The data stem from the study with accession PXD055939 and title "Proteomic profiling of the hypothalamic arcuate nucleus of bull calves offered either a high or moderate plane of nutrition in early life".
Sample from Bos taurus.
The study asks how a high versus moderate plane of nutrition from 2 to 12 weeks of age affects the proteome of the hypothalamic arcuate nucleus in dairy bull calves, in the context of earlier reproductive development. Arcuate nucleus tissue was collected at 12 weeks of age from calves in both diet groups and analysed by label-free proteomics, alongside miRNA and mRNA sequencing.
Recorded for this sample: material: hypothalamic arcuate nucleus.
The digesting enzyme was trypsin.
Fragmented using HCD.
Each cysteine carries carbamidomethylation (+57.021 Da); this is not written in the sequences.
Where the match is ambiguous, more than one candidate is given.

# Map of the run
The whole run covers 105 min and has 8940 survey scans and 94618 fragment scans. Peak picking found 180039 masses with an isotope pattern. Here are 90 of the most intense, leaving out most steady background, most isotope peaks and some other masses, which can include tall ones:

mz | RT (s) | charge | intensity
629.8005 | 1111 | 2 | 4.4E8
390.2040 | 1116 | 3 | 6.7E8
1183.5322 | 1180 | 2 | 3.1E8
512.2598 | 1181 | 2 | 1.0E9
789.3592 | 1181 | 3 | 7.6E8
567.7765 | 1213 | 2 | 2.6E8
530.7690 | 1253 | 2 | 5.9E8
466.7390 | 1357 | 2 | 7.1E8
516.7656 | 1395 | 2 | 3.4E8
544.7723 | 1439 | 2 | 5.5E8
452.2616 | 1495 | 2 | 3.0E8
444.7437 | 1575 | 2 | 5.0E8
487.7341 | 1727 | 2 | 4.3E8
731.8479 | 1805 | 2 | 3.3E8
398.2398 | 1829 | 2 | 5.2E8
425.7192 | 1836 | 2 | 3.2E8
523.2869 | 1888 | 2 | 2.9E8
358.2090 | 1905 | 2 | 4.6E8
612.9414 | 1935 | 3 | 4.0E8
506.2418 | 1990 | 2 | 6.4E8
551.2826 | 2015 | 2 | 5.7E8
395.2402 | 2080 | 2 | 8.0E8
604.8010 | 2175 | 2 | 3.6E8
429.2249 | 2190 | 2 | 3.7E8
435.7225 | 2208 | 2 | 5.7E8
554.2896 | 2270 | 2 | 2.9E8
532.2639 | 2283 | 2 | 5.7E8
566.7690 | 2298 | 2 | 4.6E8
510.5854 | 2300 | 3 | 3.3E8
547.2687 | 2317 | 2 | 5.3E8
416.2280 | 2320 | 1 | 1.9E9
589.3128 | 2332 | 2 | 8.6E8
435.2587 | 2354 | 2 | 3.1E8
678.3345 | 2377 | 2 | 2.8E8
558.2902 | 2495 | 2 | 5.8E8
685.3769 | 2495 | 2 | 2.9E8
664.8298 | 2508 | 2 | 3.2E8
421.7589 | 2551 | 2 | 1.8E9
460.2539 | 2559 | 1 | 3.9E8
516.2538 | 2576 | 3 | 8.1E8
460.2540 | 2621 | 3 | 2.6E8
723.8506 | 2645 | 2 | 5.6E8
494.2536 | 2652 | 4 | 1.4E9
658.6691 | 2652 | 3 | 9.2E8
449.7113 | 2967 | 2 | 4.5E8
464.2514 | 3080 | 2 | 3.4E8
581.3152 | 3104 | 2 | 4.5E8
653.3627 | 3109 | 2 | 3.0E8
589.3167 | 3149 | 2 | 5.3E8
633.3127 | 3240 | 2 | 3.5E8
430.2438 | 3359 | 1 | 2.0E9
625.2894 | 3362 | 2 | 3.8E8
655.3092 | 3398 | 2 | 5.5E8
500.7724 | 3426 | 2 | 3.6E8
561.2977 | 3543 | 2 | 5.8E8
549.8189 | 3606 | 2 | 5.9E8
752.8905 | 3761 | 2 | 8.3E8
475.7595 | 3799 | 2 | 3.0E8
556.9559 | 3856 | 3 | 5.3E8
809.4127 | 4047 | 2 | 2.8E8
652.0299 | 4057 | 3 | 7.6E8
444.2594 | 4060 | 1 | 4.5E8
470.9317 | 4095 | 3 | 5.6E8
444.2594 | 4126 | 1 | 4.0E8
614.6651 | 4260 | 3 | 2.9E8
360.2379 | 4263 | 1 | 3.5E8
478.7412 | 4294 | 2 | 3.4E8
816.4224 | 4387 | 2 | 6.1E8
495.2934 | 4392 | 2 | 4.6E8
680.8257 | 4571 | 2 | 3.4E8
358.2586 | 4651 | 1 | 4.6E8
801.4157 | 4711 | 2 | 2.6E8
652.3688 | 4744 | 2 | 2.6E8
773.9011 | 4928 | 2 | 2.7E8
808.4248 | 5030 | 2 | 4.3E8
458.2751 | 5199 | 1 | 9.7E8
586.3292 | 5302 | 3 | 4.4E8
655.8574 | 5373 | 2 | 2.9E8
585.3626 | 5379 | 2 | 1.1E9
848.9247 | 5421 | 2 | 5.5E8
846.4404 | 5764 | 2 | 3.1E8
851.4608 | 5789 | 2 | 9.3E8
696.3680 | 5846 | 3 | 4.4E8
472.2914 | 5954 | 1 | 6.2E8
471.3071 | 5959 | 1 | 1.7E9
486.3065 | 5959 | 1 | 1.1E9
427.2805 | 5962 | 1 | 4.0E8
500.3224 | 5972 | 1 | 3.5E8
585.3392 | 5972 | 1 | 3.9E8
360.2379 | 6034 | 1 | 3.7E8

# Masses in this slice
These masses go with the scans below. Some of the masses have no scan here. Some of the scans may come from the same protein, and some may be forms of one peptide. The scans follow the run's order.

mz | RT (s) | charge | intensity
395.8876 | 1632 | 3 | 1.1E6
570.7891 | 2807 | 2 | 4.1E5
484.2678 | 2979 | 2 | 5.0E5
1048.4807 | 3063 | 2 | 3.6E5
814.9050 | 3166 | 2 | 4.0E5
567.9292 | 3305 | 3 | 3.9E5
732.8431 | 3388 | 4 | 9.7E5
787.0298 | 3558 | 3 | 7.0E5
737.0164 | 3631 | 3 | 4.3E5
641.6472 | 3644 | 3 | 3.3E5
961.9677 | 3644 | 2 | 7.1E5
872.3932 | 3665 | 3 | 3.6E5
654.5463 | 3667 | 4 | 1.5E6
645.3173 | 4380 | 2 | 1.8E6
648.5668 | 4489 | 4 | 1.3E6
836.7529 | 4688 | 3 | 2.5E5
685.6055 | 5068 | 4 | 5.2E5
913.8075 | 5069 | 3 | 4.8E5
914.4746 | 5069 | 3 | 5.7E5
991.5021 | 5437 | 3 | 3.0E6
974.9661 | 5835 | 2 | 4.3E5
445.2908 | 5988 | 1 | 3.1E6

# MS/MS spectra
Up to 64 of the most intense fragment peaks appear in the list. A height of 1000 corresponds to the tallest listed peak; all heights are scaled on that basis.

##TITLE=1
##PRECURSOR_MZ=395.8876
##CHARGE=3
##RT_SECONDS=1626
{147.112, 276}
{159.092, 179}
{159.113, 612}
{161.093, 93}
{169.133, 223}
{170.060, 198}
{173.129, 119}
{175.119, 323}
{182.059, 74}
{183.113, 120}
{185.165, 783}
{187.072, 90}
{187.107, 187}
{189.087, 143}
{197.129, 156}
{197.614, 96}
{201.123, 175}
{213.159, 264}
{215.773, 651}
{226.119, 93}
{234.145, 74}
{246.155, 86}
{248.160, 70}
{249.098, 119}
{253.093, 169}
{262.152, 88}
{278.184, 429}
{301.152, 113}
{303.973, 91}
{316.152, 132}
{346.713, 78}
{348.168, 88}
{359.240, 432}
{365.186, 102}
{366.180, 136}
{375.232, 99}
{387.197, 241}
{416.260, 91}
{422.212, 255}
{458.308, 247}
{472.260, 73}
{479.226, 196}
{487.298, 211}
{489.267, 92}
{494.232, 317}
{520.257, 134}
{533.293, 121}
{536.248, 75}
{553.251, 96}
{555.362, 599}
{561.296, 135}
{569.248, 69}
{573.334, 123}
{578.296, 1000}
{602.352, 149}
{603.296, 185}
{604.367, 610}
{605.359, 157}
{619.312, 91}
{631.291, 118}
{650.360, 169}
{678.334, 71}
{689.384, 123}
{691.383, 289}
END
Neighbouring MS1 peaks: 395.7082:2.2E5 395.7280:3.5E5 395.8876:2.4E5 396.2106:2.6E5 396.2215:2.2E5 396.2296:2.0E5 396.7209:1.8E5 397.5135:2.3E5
Best match: HDLQHPVIAR
Confidence: 0.99
Ions assigned: 175.12: y1, 246.16: y2, 359.24: y3, 458.31: y4, 555.36: y5, 278.18: y5++, 346.71: y6++, 253.09: b2, 366.18: b3, 494.23: b4, 631.29: b5, 316.15: b5++, 348.17: b3-H2O, 603.30: a5

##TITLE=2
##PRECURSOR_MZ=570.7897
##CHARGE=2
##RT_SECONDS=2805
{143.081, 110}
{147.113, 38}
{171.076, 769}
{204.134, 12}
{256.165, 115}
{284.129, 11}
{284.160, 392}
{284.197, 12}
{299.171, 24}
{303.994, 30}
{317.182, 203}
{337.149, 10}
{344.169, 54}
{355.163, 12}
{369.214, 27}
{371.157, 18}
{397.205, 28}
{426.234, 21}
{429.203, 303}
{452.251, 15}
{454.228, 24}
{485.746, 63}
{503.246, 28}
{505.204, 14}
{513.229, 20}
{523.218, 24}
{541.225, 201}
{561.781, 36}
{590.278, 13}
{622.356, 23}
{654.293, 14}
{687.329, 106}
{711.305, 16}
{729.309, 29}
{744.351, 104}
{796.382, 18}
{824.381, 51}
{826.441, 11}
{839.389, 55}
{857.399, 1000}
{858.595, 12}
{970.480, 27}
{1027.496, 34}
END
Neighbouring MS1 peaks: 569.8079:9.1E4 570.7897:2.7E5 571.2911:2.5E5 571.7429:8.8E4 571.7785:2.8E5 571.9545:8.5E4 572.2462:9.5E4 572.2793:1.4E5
Best match: QGEGFAVYAAK
Confidence: 0.90
Ions assigned: 147.11: y1, 452.25: y4, 622.36: y6, 826.44: y8, 561.78: prec-H2O++

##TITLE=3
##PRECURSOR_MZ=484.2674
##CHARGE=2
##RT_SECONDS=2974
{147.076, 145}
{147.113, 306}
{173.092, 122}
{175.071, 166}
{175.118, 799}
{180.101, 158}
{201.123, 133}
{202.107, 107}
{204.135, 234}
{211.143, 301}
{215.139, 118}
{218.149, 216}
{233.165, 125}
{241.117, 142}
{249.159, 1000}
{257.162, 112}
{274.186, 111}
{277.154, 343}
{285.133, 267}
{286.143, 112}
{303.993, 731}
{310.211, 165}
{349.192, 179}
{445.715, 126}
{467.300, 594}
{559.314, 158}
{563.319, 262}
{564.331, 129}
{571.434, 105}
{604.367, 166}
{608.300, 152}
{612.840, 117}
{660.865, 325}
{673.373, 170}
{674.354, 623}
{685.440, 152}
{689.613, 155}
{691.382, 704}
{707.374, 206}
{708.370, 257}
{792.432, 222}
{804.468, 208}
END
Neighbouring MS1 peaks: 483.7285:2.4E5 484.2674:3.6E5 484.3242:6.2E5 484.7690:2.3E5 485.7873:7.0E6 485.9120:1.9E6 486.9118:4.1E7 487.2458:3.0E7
Best match: YLQTLMAK
Confidence: 0.99
Ions assigned: 147.11: y1, 218.15: y2, 349.19: y3, 563.32: y5, 691.38: y6, 804.47: y7, 277.15: b2, 201.12: y2-NH3, 673.37: y6-H2O, 674.35: y6-NH3, 249.16: a2

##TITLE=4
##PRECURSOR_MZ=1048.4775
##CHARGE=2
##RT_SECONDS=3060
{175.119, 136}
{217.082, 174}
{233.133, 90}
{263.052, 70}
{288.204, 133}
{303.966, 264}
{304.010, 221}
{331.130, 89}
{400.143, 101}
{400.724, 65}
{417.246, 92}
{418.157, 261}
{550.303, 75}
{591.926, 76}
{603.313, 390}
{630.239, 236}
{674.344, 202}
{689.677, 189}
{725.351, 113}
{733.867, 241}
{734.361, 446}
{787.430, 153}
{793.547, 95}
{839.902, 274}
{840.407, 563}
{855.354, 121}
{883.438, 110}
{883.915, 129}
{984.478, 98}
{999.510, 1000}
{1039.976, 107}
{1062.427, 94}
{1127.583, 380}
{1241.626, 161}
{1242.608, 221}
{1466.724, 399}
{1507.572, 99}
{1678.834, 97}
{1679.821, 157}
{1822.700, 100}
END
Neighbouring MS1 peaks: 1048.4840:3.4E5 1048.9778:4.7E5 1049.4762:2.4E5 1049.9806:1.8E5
Best match: SENSPDPQNGAPDLAGEEIR
Confidence: 0.99
Ions assigned: 175.12: y1, 288.20: y2, 417.25: y3, 603.31: y5, 674.34: y6, 787.43: y7, 999.51: y9, 1127.58: y11, 1241.63: y12, 1466.72: y14, 733.87: y14++, 1678.83: y16, 839.90: y16++, 883.44: y17++, 217.08: b2, 331.13: b3, 418.16: b4, 630.24: b6, 855.35: b8, 725.35: y14-NH3++, 400.14: b4-H2O, 1039.98: prec-NH3++

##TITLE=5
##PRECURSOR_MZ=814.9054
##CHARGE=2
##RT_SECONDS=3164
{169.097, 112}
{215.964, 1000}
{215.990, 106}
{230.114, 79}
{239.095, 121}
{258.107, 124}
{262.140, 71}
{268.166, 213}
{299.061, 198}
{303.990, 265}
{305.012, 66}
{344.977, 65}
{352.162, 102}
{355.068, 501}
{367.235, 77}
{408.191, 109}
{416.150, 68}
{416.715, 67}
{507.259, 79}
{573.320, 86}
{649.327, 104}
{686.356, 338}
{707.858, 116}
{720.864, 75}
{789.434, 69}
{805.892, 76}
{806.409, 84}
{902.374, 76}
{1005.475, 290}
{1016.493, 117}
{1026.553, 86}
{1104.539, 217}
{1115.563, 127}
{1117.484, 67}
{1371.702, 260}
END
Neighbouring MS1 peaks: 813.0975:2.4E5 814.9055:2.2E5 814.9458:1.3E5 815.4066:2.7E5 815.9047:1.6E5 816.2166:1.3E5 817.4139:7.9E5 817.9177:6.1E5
Best match: EQPAVVGLDSEEVEK
Confidence: 0.60
Close rivals: something unlisted (prob. 0.40)
Ions assigned: 1005.48: y9, 1104.54: y10, 1371.70: y13, 686.36: y13++, 258.11: b2, 408.19: b4-H2O, 507.26: b5-H2O, 230.11: a2, 805.89: prec-H2O++, 268.17: internal-PAV, 367.24: internal-PAVV

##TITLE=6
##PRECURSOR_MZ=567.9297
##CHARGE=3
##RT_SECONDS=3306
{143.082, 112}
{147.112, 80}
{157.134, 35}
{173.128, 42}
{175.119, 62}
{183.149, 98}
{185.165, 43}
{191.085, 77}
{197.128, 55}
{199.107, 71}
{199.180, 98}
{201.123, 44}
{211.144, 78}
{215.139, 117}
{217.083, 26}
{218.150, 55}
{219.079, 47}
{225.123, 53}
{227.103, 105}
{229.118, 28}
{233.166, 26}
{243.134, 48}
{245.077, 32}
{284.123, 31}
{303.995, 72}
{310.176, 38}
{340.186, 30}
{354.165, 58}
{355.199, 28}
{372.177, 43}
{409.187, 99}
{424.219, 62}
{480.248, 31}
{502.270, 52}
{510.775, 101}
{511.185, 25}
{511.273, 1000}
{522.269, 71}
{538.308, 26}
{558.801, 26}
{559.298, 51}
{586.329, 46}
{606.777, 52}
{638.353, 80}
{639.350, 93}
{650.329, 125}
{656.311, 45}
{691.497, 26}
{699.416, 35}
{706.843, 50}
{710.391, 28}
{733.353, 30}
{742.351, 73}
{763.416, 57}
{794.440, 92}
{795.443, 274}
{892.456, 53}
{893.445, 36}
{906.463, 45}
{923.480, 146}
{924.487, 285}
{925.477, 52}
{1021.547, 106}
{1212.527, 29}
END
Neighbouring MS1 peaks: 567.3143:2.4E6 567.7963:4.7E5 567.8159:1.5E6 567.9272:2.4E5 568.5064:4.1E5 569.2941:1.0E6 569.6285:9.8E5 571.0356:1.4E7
Best match: SMATVDEEEHAVLDR
Confidence: 0.90
Ions assigned: 175.12: y1, 710.39: y6, 606.78: y10++, 656.31: y11++, 742.35: y13++, 219.08: b2, 733.35: y13-H2O++, 191.09: a2
Likely interfering peptide: LPEGVTINYK (2+, m/z 567.31): 147.11: y1, 211.14: b2, 310.18: y2, 340.19: b3, 424.22: y3, 638.35: y5, 794.44: y7, 923.48: y8

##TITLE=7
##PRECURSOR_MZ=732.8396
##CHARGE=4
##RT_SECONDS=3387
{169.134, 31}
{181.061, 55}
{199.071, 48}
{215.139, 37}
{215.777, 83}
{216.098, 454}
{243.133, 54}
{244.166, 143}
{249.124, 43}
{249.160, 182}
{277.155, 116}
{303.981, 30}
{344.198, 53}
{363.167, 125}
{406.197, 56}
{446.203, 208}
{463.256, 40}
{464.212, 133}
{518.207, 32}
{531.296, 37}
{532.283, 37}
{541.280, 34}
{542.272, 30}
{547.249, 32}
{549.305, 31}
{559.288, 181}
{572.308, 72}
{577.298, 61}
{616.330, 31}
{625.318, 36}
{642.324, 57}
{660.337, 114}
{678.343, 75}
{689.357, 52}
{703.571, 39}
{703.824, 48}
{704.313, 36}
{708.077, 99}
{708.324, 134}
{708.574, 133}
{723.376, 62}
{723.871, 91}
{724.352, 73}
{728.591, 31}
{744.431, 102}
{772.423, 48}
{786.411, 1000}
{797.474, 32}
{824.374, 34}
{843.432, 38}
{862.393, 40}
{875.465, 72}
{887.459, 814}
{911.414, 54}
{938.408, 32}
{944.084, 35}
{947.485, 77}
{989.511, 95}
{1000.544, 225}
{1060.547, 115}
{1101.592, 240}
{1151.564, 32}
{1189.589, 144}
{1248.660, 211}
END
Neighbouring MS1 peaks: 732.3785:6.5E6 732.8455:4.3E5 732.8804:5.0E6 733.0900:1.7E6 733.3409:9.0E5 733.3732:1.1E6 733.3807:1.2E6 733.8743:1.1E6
Best match: VPFDAATLHTSTAMAAQHGMDDDGRGQK
Confidence: 0.60
Close rivals: something unlisted (prob. 0.40)
Ions assigned: 660.34: y6, 938.41: y18++, 862.39: y25+++, 911.41: y26+++, 708.08: y27++++, 344.20: b3, 642.32: y6-H2O, 169.13: a2, 728.59: prec-NH3++++, 708.32: y27++++ iso1, 708.57: y27++++ iso2
Likely interfering peptide: SQFTITPGSEQIR (2+, m/z 732.38): 216.10: b2, 363.17: b3, 464.21: b4, 577.30: b5, 678.34: b6, 689.36: y6, 786.41: y7, 887.46: y8, 1000.54: y9, 1101.59: y10, 1248.66: y11

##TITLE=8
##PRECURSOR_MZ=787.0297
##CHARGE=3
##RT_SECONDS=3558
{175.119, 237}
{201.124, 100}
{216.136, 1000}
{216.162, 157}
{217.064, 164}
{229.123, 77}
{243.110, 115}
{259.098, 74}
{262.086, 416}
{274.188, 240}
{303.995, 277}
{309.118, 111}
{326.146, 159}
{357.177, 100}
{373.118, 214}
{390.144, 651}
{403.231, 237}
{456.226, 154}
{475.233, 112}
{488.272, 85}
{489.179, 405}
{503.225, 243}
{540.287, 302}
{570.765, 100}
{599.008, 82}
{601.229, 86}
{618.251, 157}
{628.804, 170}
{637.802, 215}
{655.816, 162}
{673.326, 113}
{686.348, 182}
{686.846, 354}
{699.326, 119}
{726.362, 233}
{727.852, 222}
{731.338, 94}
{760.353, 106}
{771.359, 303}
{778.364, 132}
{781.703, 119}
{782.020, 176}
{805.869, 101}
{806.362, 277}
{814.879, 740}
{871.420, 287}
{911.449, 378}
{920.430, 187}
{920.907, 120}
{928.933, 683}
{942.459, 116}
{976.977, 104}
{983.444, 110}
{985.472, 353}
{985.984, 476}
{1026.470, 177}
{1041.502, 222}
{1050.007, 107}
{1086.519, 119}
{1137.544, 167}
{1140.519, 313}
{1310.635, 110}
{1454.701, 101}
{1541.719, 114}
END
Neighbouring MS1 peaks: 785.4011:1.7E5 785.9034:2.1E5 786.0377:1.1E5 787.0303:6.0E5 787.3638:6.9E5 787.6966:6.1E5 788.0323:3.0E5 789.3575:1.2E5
Best match: M(ox)NQIDISSGSGLNDGQWHEVR
Confidence: 0.99
Ions assigned: 175.12: y1, 274.19: y2, 403.23: y3, 540.29: y4, 726.36: y5, 911.45: y7, 456.23: y7++, 1026.47: y8, 1140.52: y9, 570.77: y9++, 1310.64: y11, 655.82: y11++, 699.33: y12++, 1454.70: y13, 727.85: y13++, 1541.72: y14, 771.36: y14++, 814.88: y15++, 871.42: y16++, 928.93: y17++, 985.47: y18++, 262.09: b2, 390.14: b3, 503.23: b4, 618.25: b5, 731.34: b6, 805.87: y15-H2O++, 806.36: y15-NH3++, 920.43: y17-NH3++, 976.98: y18-NH3++, 326.15: b3-CH4SO, 373.12: b3-NH3, 601.23: b5-NH3, 475.23: a4, 201.12: internal-IS, 243.11: internal-NQ, 357.18: internal-QID

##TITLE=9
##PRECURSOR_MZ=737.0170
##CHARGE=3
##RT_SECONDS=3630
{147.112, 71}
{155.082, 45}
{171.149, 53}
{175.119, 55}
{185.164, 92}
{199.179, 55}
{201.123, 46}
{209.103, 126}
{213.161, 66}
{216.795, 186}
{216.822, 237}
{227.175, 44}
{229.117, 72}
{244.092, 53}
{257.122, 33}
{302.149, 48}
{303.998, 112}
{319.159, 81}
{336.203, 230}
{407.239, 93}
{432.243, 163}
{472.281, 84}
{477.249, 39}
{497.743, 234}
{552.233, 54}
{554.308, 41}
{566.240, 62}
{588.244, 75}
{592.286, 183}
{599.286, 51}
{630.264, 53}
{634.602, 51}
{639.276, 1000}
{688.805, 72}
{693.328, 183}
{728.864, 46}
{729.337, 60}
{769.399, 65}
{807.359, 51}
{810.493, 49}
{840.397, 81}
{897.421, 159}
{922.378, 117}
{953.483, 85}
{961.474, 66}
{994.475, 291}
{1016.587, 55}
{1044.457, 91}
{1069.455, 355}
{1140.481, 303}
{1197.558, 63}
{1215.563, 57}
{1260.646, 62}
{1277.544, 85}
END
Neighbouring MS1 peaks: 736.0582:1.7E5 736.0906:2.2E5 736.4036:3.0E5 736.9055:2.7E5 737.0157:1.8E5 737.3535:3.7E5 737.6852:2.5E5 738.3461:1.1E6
Best match: IDQEIHTYNTPGFTGCLSR
Confidence: 0.90
Ions assigned: 175.12: y1, 592.29: y5, 693.33: y6, 840.40: y7, 897.42: y8, 994.48: y9, 497.74: y9++, 229.12: b2, 1215.56: b10, 1197.56: b10-H2O, 599.29: b10-H2O++, 201.12: a2, 302.15: internal-PGF

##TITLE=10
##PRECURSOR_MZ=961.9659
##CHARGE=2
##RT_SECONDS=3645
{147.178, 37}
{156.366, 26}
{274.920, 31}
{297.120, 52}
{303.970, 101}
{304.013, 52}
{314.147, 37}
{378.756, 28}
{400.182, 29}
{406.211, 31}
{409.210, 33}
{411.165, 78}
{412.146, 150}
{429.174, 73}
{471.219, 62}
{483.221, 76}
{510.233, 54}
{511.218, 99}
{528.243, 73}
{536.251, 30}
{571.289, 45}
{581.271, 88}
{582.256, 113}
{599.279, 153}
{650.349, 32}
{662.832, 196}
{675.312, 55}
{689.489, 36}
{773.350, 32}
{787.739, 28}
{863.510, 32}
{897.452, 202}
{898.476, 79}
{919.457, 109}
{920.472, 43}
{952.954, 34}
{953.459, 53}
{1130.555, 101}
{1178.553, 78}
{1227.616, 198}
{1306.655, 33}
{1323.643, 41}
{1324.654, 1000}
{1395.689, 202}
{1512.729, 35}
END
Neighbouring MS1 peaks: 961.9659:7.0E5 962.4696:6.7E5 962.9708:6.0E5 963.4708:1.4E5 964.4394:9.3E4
Best match: QGQDVAPPPNPGDQIFN(deam)K
Confidence: 0.95
Ions assigned: 409.21: y3, 650.35: y5, 919.46: y8, 1130.56: y10, 1227.62: y11, 1324.65: y12, 662.83: y12++, 1395.69: y13, 314.15: b3, 429.17: b4, 528.24: b5, 599.28: b6, 1306.66: y12-H2O, 297.12: b3-NH3, 411.17: b4-H2O, 412.15: b4-NH3, 510.23: b5-H2O, 511.22: b5-NH3, 581.27: b6-H2O, 582.26: b6-NH3, 571.29: a6, 952.95: prec-H2O++, 953.46: prec-NH3++, 400.18: internal-GQDV, 406.21: internal-PPPN

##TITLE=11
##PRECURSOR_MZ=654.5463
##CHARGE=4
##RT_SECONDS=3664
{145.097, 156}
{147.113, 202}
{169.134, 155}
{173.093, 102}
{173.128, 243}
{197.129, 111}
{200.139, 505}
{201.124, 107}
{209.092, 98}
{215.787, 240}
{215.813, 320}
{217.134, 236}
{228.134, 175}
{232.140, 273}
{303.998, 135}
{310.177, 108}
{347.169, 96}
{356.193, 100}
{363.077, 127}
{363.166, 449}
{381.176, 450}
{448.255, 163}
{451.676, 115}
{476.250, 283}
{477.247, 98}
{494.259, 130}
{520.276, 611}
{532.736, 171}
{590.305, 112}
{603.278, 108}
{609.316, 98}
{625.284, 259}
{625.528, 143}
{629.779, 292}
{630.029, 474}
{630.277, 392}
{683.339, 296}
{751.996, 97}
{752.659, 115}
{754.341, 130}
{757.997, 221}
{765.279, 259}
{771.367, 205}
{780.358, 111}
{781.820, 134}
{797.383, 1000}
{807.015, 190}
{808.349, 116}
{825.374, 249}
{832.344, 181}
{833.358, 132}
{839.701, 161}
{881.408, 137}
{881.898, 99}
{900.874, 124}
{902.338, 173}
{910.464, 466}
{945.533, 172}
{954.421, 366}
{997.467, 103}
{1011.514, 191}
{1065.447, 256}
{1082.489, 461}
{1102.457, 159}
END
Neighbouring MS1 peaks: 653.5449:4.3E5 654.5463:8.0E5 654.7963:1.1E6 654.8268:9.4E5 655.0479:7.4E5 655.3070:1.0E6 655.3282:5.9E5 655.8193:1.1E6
Best match: VPFDAATLHTSTAMAAQHGMDDDGR
Confidence: 0.90
Ions assigned: 232.14: y2, 347.17: y3, 765.28: y7, 902.34: y8, 451.68: y8++, 781.82: y15++, 832.34: y16++, 900.87: y17++, 758.00: y22+++, 807.02: y23+++, 629.78: y24++++, 197.13: b2, 169.13: a2, 630.03: y24++++ iso1, 630.28: y24++++ iso2
Likely interfering peptide: NLQEAEEWYK (2+, m/z 655.31): 147.11: y1, 228.13: b2, 310.18: y2, 356.19: b3, 754.34: y5, 825.37: y6, 954.42: y7

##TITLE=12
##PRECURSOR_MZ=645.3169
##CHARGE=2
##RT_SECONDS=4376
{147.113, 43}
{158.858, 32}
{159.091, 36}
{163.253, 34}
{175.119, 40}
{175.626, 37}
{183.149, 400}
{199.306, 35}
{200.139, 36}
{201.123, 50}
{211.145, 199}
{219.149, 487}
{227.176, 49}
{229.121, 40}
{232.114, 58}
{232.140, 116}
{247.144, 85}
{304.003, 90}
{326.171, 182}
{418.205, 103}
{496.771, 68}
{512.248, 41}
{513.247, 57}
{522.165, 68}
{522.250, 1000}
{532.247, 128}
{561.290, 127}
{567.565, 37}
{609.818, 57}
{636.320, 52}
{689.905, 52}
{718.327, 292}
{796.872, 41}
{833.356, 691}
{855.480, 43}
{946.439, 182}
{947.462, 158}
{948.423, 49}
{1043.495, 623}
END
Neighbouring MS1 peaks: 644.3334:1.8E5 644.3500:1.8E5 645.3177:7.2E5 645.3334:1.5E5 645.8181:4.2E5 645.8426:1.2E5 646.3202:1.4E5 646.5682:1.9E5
Best match: FVPLDWNGEGR
Confidence: 0.99
Ions assigned: 175.12: y1, 232.14: y2, 418.21: y4, 532.25: y5, 718.33: y6, 833.36: y7, 946.44: y8, 1043.50: y9, 522.25: y9++, 247.14: b2, 513.25: y9-H2O++, 219.15: a2, 636.32: prec-H2O++, 183.15: internal-PL-CO, 211.15: internal-PL, 326.17: internal-PLD, 512.25: internal-PLDW, 159.09: Imm-W

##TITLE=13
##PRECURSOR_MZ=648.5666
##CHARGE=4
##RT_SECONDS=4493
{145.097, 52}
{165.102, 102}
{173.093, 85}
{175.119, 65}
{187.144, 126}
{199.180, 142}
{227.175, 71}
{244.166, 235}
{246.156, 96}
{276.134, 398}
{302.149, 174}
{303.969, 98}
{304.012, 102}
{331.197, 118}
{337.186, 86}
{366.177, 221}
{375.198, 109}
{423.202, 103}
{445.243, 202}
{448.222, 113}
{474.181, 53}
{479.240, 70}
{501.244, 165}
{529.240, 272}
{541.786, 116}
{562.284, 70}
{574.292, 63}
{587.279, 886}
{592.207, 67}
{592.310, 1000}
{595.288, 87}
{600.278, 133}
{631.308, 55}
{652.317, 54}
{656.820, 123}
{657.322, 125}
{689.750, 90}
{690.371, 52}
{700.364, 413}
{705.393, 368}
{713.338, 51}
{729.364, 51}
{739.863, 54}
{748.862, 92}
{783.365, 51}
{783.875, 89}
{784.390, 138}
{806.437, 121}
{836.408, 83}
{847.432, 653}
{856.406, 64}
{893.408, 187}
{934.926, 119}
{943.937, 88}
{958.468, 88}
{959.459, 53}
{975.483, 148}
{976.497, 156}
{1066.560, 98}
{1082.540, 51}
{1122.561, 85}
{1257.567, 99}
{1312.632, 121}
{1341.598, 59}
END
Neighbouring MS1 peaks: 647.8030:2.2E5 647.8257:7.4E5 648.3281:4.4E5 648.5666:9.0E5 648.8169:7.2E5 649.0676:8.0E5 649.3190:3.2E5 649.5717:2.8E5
Best match: LDHYPSVSYHLPSSSDTLFNSPK
Confidence: 0.99
Ions assigned: 244.17: y2, 331.20: y3, 445.24: y4, 592.31: y5, 705.39: y6, 806.44: y7, 366.18: b3, 529.24: b4, 600.28: b10++, 1312.63: b11, 656.82: b11++, 748.86: b13++, 893.41: b16++, 943.94: b17++, 783.37: b21+++, 631.31: y12-H2O++, 739.86: b13-H2O++, 934.93: b17-H2O++, 501.24: a4, 474.18: internal-PSSSD, 657.32: b11++ iso1
Likely interfering peptide: ATFQFLPDEAR (2+, m/z 647.83): 173.09: b2, 175.12: y1, 246.16: y2, 375.20: y3, 448.22: b4, 587.28: y5, 595.29: b5, 700.36: y6, 847.43: y7, 975.48: y8, 1122.56: y9

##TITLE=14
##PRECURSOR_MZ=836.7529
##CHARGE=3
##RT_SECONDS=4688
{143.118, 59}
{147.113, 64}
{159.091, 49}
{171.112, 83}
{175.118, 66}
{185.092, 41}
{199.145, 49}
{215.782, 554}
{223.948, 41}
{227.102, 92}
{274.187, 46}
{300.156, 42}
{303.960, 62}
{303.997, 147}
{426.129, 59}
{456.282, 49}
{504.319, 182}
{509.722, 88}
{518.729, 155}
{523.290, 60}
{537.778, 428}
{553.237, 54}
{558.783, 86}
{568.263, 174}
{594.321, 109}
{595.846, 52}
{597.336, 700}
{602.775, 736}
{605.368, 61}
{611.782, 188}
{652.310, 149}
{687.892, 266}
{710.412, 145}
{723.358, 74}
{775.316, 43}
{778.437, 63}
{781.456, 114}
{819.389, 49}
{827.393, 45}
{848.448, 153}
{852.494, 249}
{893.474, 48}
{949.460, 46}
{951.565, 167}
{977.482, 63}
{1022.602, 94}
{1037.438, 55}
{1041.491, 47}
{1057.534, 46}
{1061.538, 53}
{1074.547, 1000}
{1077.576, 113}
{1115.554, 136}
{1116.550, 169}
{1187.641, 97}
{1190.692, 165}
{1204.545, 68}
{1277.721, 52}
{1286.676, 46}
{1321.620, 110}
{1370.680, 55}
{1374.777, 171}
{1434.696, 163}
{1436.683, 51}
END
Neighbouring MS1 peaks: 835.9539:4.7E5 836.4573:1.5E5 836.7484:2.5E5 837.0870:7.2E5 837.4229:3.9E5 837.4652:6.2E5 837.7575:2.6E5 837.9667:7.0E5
Best match: M(ox)DYPRQTQVSVLPEGGETPLFK
Confidence: 0.99
Ions assigned: 147.11: y1, 504.32: y4, 605.37: y5, 848.45: y8, 977.48: y9, 1074.55: y10, 537.78: y10++, 1187.64: y11, 594.32: y11++, 1286.68: y12, 426.13: b3, 518.73: b8++, 568.26: b9++, 611.78: b10++, 1321.62: b11, 1434.70: b12, 1057.53: y10-NH3, 509.72: b8-H2O++, 1204.55: b10-H2O, 602.78: b10-H2O++, 652.31: b11-H2O++, 227.10: internal-PE

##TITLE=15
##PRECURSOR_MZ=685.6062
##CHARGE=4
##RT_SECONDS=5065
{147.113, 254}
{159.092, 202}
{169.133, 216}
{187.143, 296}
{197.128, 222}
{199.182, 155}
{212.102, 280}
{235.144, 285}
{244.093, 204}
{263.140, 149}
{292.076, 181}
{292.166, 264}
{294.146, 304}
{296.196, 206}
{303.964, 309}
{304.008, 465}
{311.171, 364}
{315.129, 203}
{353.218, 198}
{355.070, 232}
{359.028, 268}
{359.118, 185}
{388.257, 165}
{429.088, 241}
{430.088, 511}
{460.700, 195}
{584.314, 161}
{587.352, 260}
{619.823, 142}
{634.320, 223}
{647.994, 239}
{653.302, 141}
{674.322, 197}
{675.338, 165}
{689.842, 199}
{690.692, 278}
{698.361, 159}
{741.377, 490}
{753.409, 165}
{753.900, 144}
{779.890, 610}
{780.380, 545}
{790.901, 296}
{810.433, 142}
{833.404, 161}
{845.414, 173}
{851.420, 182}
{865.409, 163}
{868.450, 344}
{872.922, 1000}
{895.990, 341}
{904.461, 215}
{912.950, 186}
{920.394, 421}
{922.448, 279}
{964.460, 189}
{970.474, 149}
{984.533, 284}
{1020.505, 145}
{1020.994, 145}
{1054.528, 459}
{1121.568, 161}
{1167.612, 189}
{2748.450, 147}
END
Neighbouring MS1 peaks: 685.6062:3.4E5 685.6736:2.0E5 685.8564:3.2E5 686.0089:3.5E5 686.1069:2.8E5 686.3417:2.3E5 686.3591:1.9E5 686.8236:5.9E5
Best match: YKPVVLTDDQVDQALWEDHVLQK
Confidence: 0.99
Ions assigned: 147.11: y1, 388.26: y3, 868.45: y7, 1054.53: y8, 1167.61: y9, 584.31: y9++, 619.82: y10++, 741.38: y12++, 790.90: y13++, 1020.51: y17++, 292.17: b2, 587.35: b5, 851.42: y7-NH3, 675.34: y11-NH3++, 296.20: internal-PVV, 315.13: internal-DQA, 359.12: internal-DDQ, 159.09: Imm-W

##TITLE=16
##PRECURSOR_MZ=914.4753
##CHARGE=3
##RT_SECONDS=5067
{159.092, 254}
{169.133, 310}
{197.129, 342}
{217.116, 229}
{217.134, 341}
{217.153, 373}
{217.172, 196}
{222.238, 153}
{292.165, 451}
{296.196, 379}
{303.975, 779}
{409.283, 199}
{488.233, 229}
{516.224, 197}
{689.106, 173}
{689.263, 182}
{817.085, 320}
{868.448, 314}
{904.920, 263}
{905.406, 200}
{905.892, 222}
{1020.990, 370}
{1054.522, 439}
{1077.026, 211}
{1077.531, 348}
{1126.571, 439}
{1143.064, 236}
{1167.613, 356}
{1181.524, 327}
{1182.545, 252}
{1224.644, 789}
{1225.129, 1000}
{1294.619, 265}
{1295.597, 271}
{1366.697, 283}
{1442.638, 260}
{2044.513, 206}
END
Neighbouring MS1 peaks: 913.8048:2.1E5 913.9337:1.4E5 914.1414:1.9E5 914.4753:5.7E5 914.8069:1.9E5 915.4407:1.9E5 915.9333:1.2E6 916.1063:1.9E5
Best match: YKPVVLTDDQVDQALWEDHVLQK isolated at M+2
Confidence: 0.90
Ions assigned: 868.45: y7, 1054.52: y8, 1167.61: y9, 1366.70: y11, 1077.03: y18++, 1126.57: y19++, 1224.64: y21++, 292.17: b2, 296.20: internal-PVV, 409.28: internal-PVVL, 159.09: Imm-W, 1077.53: y18++ iso1

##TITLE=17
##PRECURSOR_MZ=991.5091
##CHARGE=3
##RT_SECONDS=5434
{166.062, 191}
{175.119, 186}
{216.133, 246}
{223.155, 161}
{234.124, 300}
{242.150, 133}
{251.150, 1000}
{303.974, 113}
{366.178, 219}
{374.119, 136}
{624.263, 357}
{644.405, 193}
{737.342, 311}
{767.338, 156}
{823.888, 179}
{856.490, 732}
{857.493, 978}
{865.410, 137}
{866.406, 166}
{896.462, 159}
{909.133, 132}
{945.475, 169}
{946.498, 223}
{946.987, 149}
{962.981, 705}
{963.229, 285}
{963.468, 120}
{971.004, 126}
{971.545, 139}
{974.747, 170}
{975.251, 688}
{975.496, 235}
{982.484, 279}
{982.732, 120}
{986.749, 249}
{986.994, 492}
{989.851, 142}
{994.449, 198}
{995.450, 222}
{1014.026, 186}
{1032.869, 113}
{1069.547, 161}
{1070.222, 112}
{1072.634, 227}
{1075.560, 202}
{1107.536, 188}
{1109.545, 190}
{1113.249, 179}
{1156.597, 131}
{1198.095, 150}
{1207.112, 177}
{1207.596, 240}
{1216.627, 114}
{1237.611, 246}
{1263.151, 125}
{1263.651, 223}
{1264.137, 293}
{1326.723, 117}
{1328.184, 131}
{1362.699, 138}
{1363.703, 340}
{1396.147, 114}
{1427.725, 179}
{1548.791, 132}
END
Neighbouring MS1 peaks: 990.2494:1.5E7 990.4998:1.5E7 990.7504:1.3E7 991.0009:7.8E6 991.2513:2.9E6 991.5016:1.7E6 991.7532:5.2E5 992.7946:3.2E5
Best match: NPPSARN(deam)GGHETDAQILELNQQLLDLK
Confidence: 0.20
Close rivals: VFVGKECIGGCTDLVNIHERGELLTR (prob. 0.20); N(deam)PPSARNGGHETDAQILELNQQLLDLK (prob. 0.05); something unlisted (prob. 0.55)
Ions assigned (best match): 857.49: y7, 971.55: y8, 767.34: b15++, 823.89: b16++

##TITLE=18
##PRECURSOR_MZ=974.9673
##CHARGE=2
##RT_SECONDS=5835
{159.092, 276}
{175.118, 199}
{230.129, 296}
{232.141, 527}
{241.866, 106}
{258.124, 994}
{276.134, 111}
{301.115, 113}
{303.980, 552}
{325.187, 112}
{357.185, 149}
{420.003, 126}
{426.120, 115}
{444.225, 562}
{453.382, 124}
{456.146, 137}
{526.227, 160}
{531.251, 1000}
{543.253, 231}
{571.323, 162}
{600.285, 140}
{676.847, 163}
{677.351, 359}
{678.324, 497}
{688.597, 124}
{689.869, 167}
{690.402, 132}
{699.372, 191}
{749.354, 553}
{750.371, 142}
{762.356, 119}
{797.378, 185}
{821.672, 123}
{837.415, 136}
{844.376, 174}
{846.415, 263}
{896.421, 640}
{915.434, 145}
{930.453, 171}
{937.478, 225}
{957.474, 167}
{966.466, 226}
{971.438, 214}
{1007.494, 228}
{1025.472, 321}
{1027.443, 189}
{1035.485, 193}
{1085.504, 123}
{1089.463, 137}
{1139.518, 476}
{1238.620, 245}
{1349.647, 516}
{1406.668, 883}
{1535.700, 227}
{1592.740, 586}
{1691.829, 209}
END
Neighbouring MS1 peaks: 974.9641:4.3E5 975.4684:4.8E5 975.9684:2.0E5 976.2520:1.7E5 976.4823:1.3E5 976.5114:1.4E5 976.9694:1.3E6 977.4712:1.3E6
Best match: WAVGEGPLNEFAFSPDGR
Confidence: 0.99
Ions assigned: 175.12: y1, 232.14: y2, 444.23: y4, 531.25: y5, 678.32: y6, 749.35: y7, 896.42: y8, 1025.47: y9, 1139.52: y10, 1349.65: y12, 1406.67: y13, 1535.70: y14, 1592.74: y15, 1691.83: y16, 846.42: y16++, 258.12: b2, 357.19: b3, 543.25: b5, 600.29: b6, 837.42: y16-H2O++, 1035.49: b10-H2O, 230.13: a2, 966.47: prec-NH3++, 325.19: internal-PLN, 159.09: Imm-W

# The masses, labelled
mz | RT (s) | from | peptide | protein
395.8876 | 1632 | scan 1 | HDLQHPVIAR | CNTNAP2
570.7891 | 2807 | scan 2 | QGEGFAVYAAK | DMWD
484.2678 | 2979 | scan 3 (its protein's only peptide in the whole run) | YLQTLMAK | ADCYAP1 (rests on one peptide)
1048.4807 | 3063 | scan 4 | SENSPDPQNGAPDLAGEEIR | CNTNAP2
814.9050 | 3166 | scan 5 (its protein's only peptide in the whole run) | EQPAVVGLDSEEVEK (uncertain) | DCP1A, if the peptide is right (rests on one peptide)
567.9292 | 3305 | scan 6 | SMATVDEEEHAVLDR | NUDCD3
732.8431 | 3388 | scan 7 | VPFDAATLHTSTAMAAQHGMDDDGRGQK (uncertain) | GSN, if the peptide is right
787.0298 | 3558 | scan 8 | M(ox)NQIDISSGSGLNDGQWHEVR | CNTNAP2
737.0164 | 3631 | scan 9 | IDQEIHTYNTPGFTGCLSR | CNTNAP2
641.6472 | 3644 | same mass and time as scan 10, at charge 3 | QGQDVAPPPNPGDQIFN(deam)K | MAPRE3
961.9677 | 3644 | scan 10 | QGQDVAPPPNPGDQIFN(deam)K | MAPRE3
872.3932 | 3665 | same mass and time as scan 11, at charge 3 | VPFDAATLHTSTAMAAQHGMDDDGR | GSN
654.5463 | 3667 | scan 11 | VPFDAATLHTSTAMAAQHGMDDDGR | GSN
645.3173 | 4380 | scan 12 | FVPLDWNGEGR | CNTNAP2
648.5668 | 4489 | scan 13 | LDHYPSVSYHLPSSSDTLFNSPK | CNTNAP2
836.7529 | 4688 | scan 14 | M(ox)DYPRQTQVSVLPEGGETPLFK | GSN
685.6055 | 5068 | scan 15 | YKPVVLTDDQVDQALWEDHVLQK | TIMM29
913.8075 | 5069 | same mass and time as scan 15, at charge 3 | YKPVVLTDDQVDQALWEDHVLQK | TIMM29
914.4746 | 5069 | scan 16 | YKPVVLTDDQVDQALWEDHVLQK isolated at M+2 | TIMM29
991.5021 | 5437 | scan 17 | NPPSARN(deam)GGHETDAQILELNQQLLDLK (only a guess) | MAPRE3, if the peptide is right
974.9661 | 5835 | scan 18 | WAVGEGPLNEFAFSPDGR | DMWD
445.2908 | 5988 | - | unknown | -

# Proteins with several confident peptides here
- Scans 1, 4, 8, 9, 12 and 13: 6 peptides of Contactin associated protein 2 (CNTNAP2, A0A3Q1MPR3). These scans cover residues 148-157, 161-171, 442-462, 1033-1052, 1128-1150 and 1163-1181 of its 1331 residues.
- Scans 2 and 18: 2 peptides of DM1 locus, WD repeat containing (DMWD, A0A3Q1MCA2). These scans cover residues 259-269 and 280-297 of its 671 residues.
- Scans 11 and 14: 2 peptides of Gelsolin (GSN, Q3SX14). These scans cover residues 318-339 and 369-393 of its 731 residues. Scan 7 may belong here too.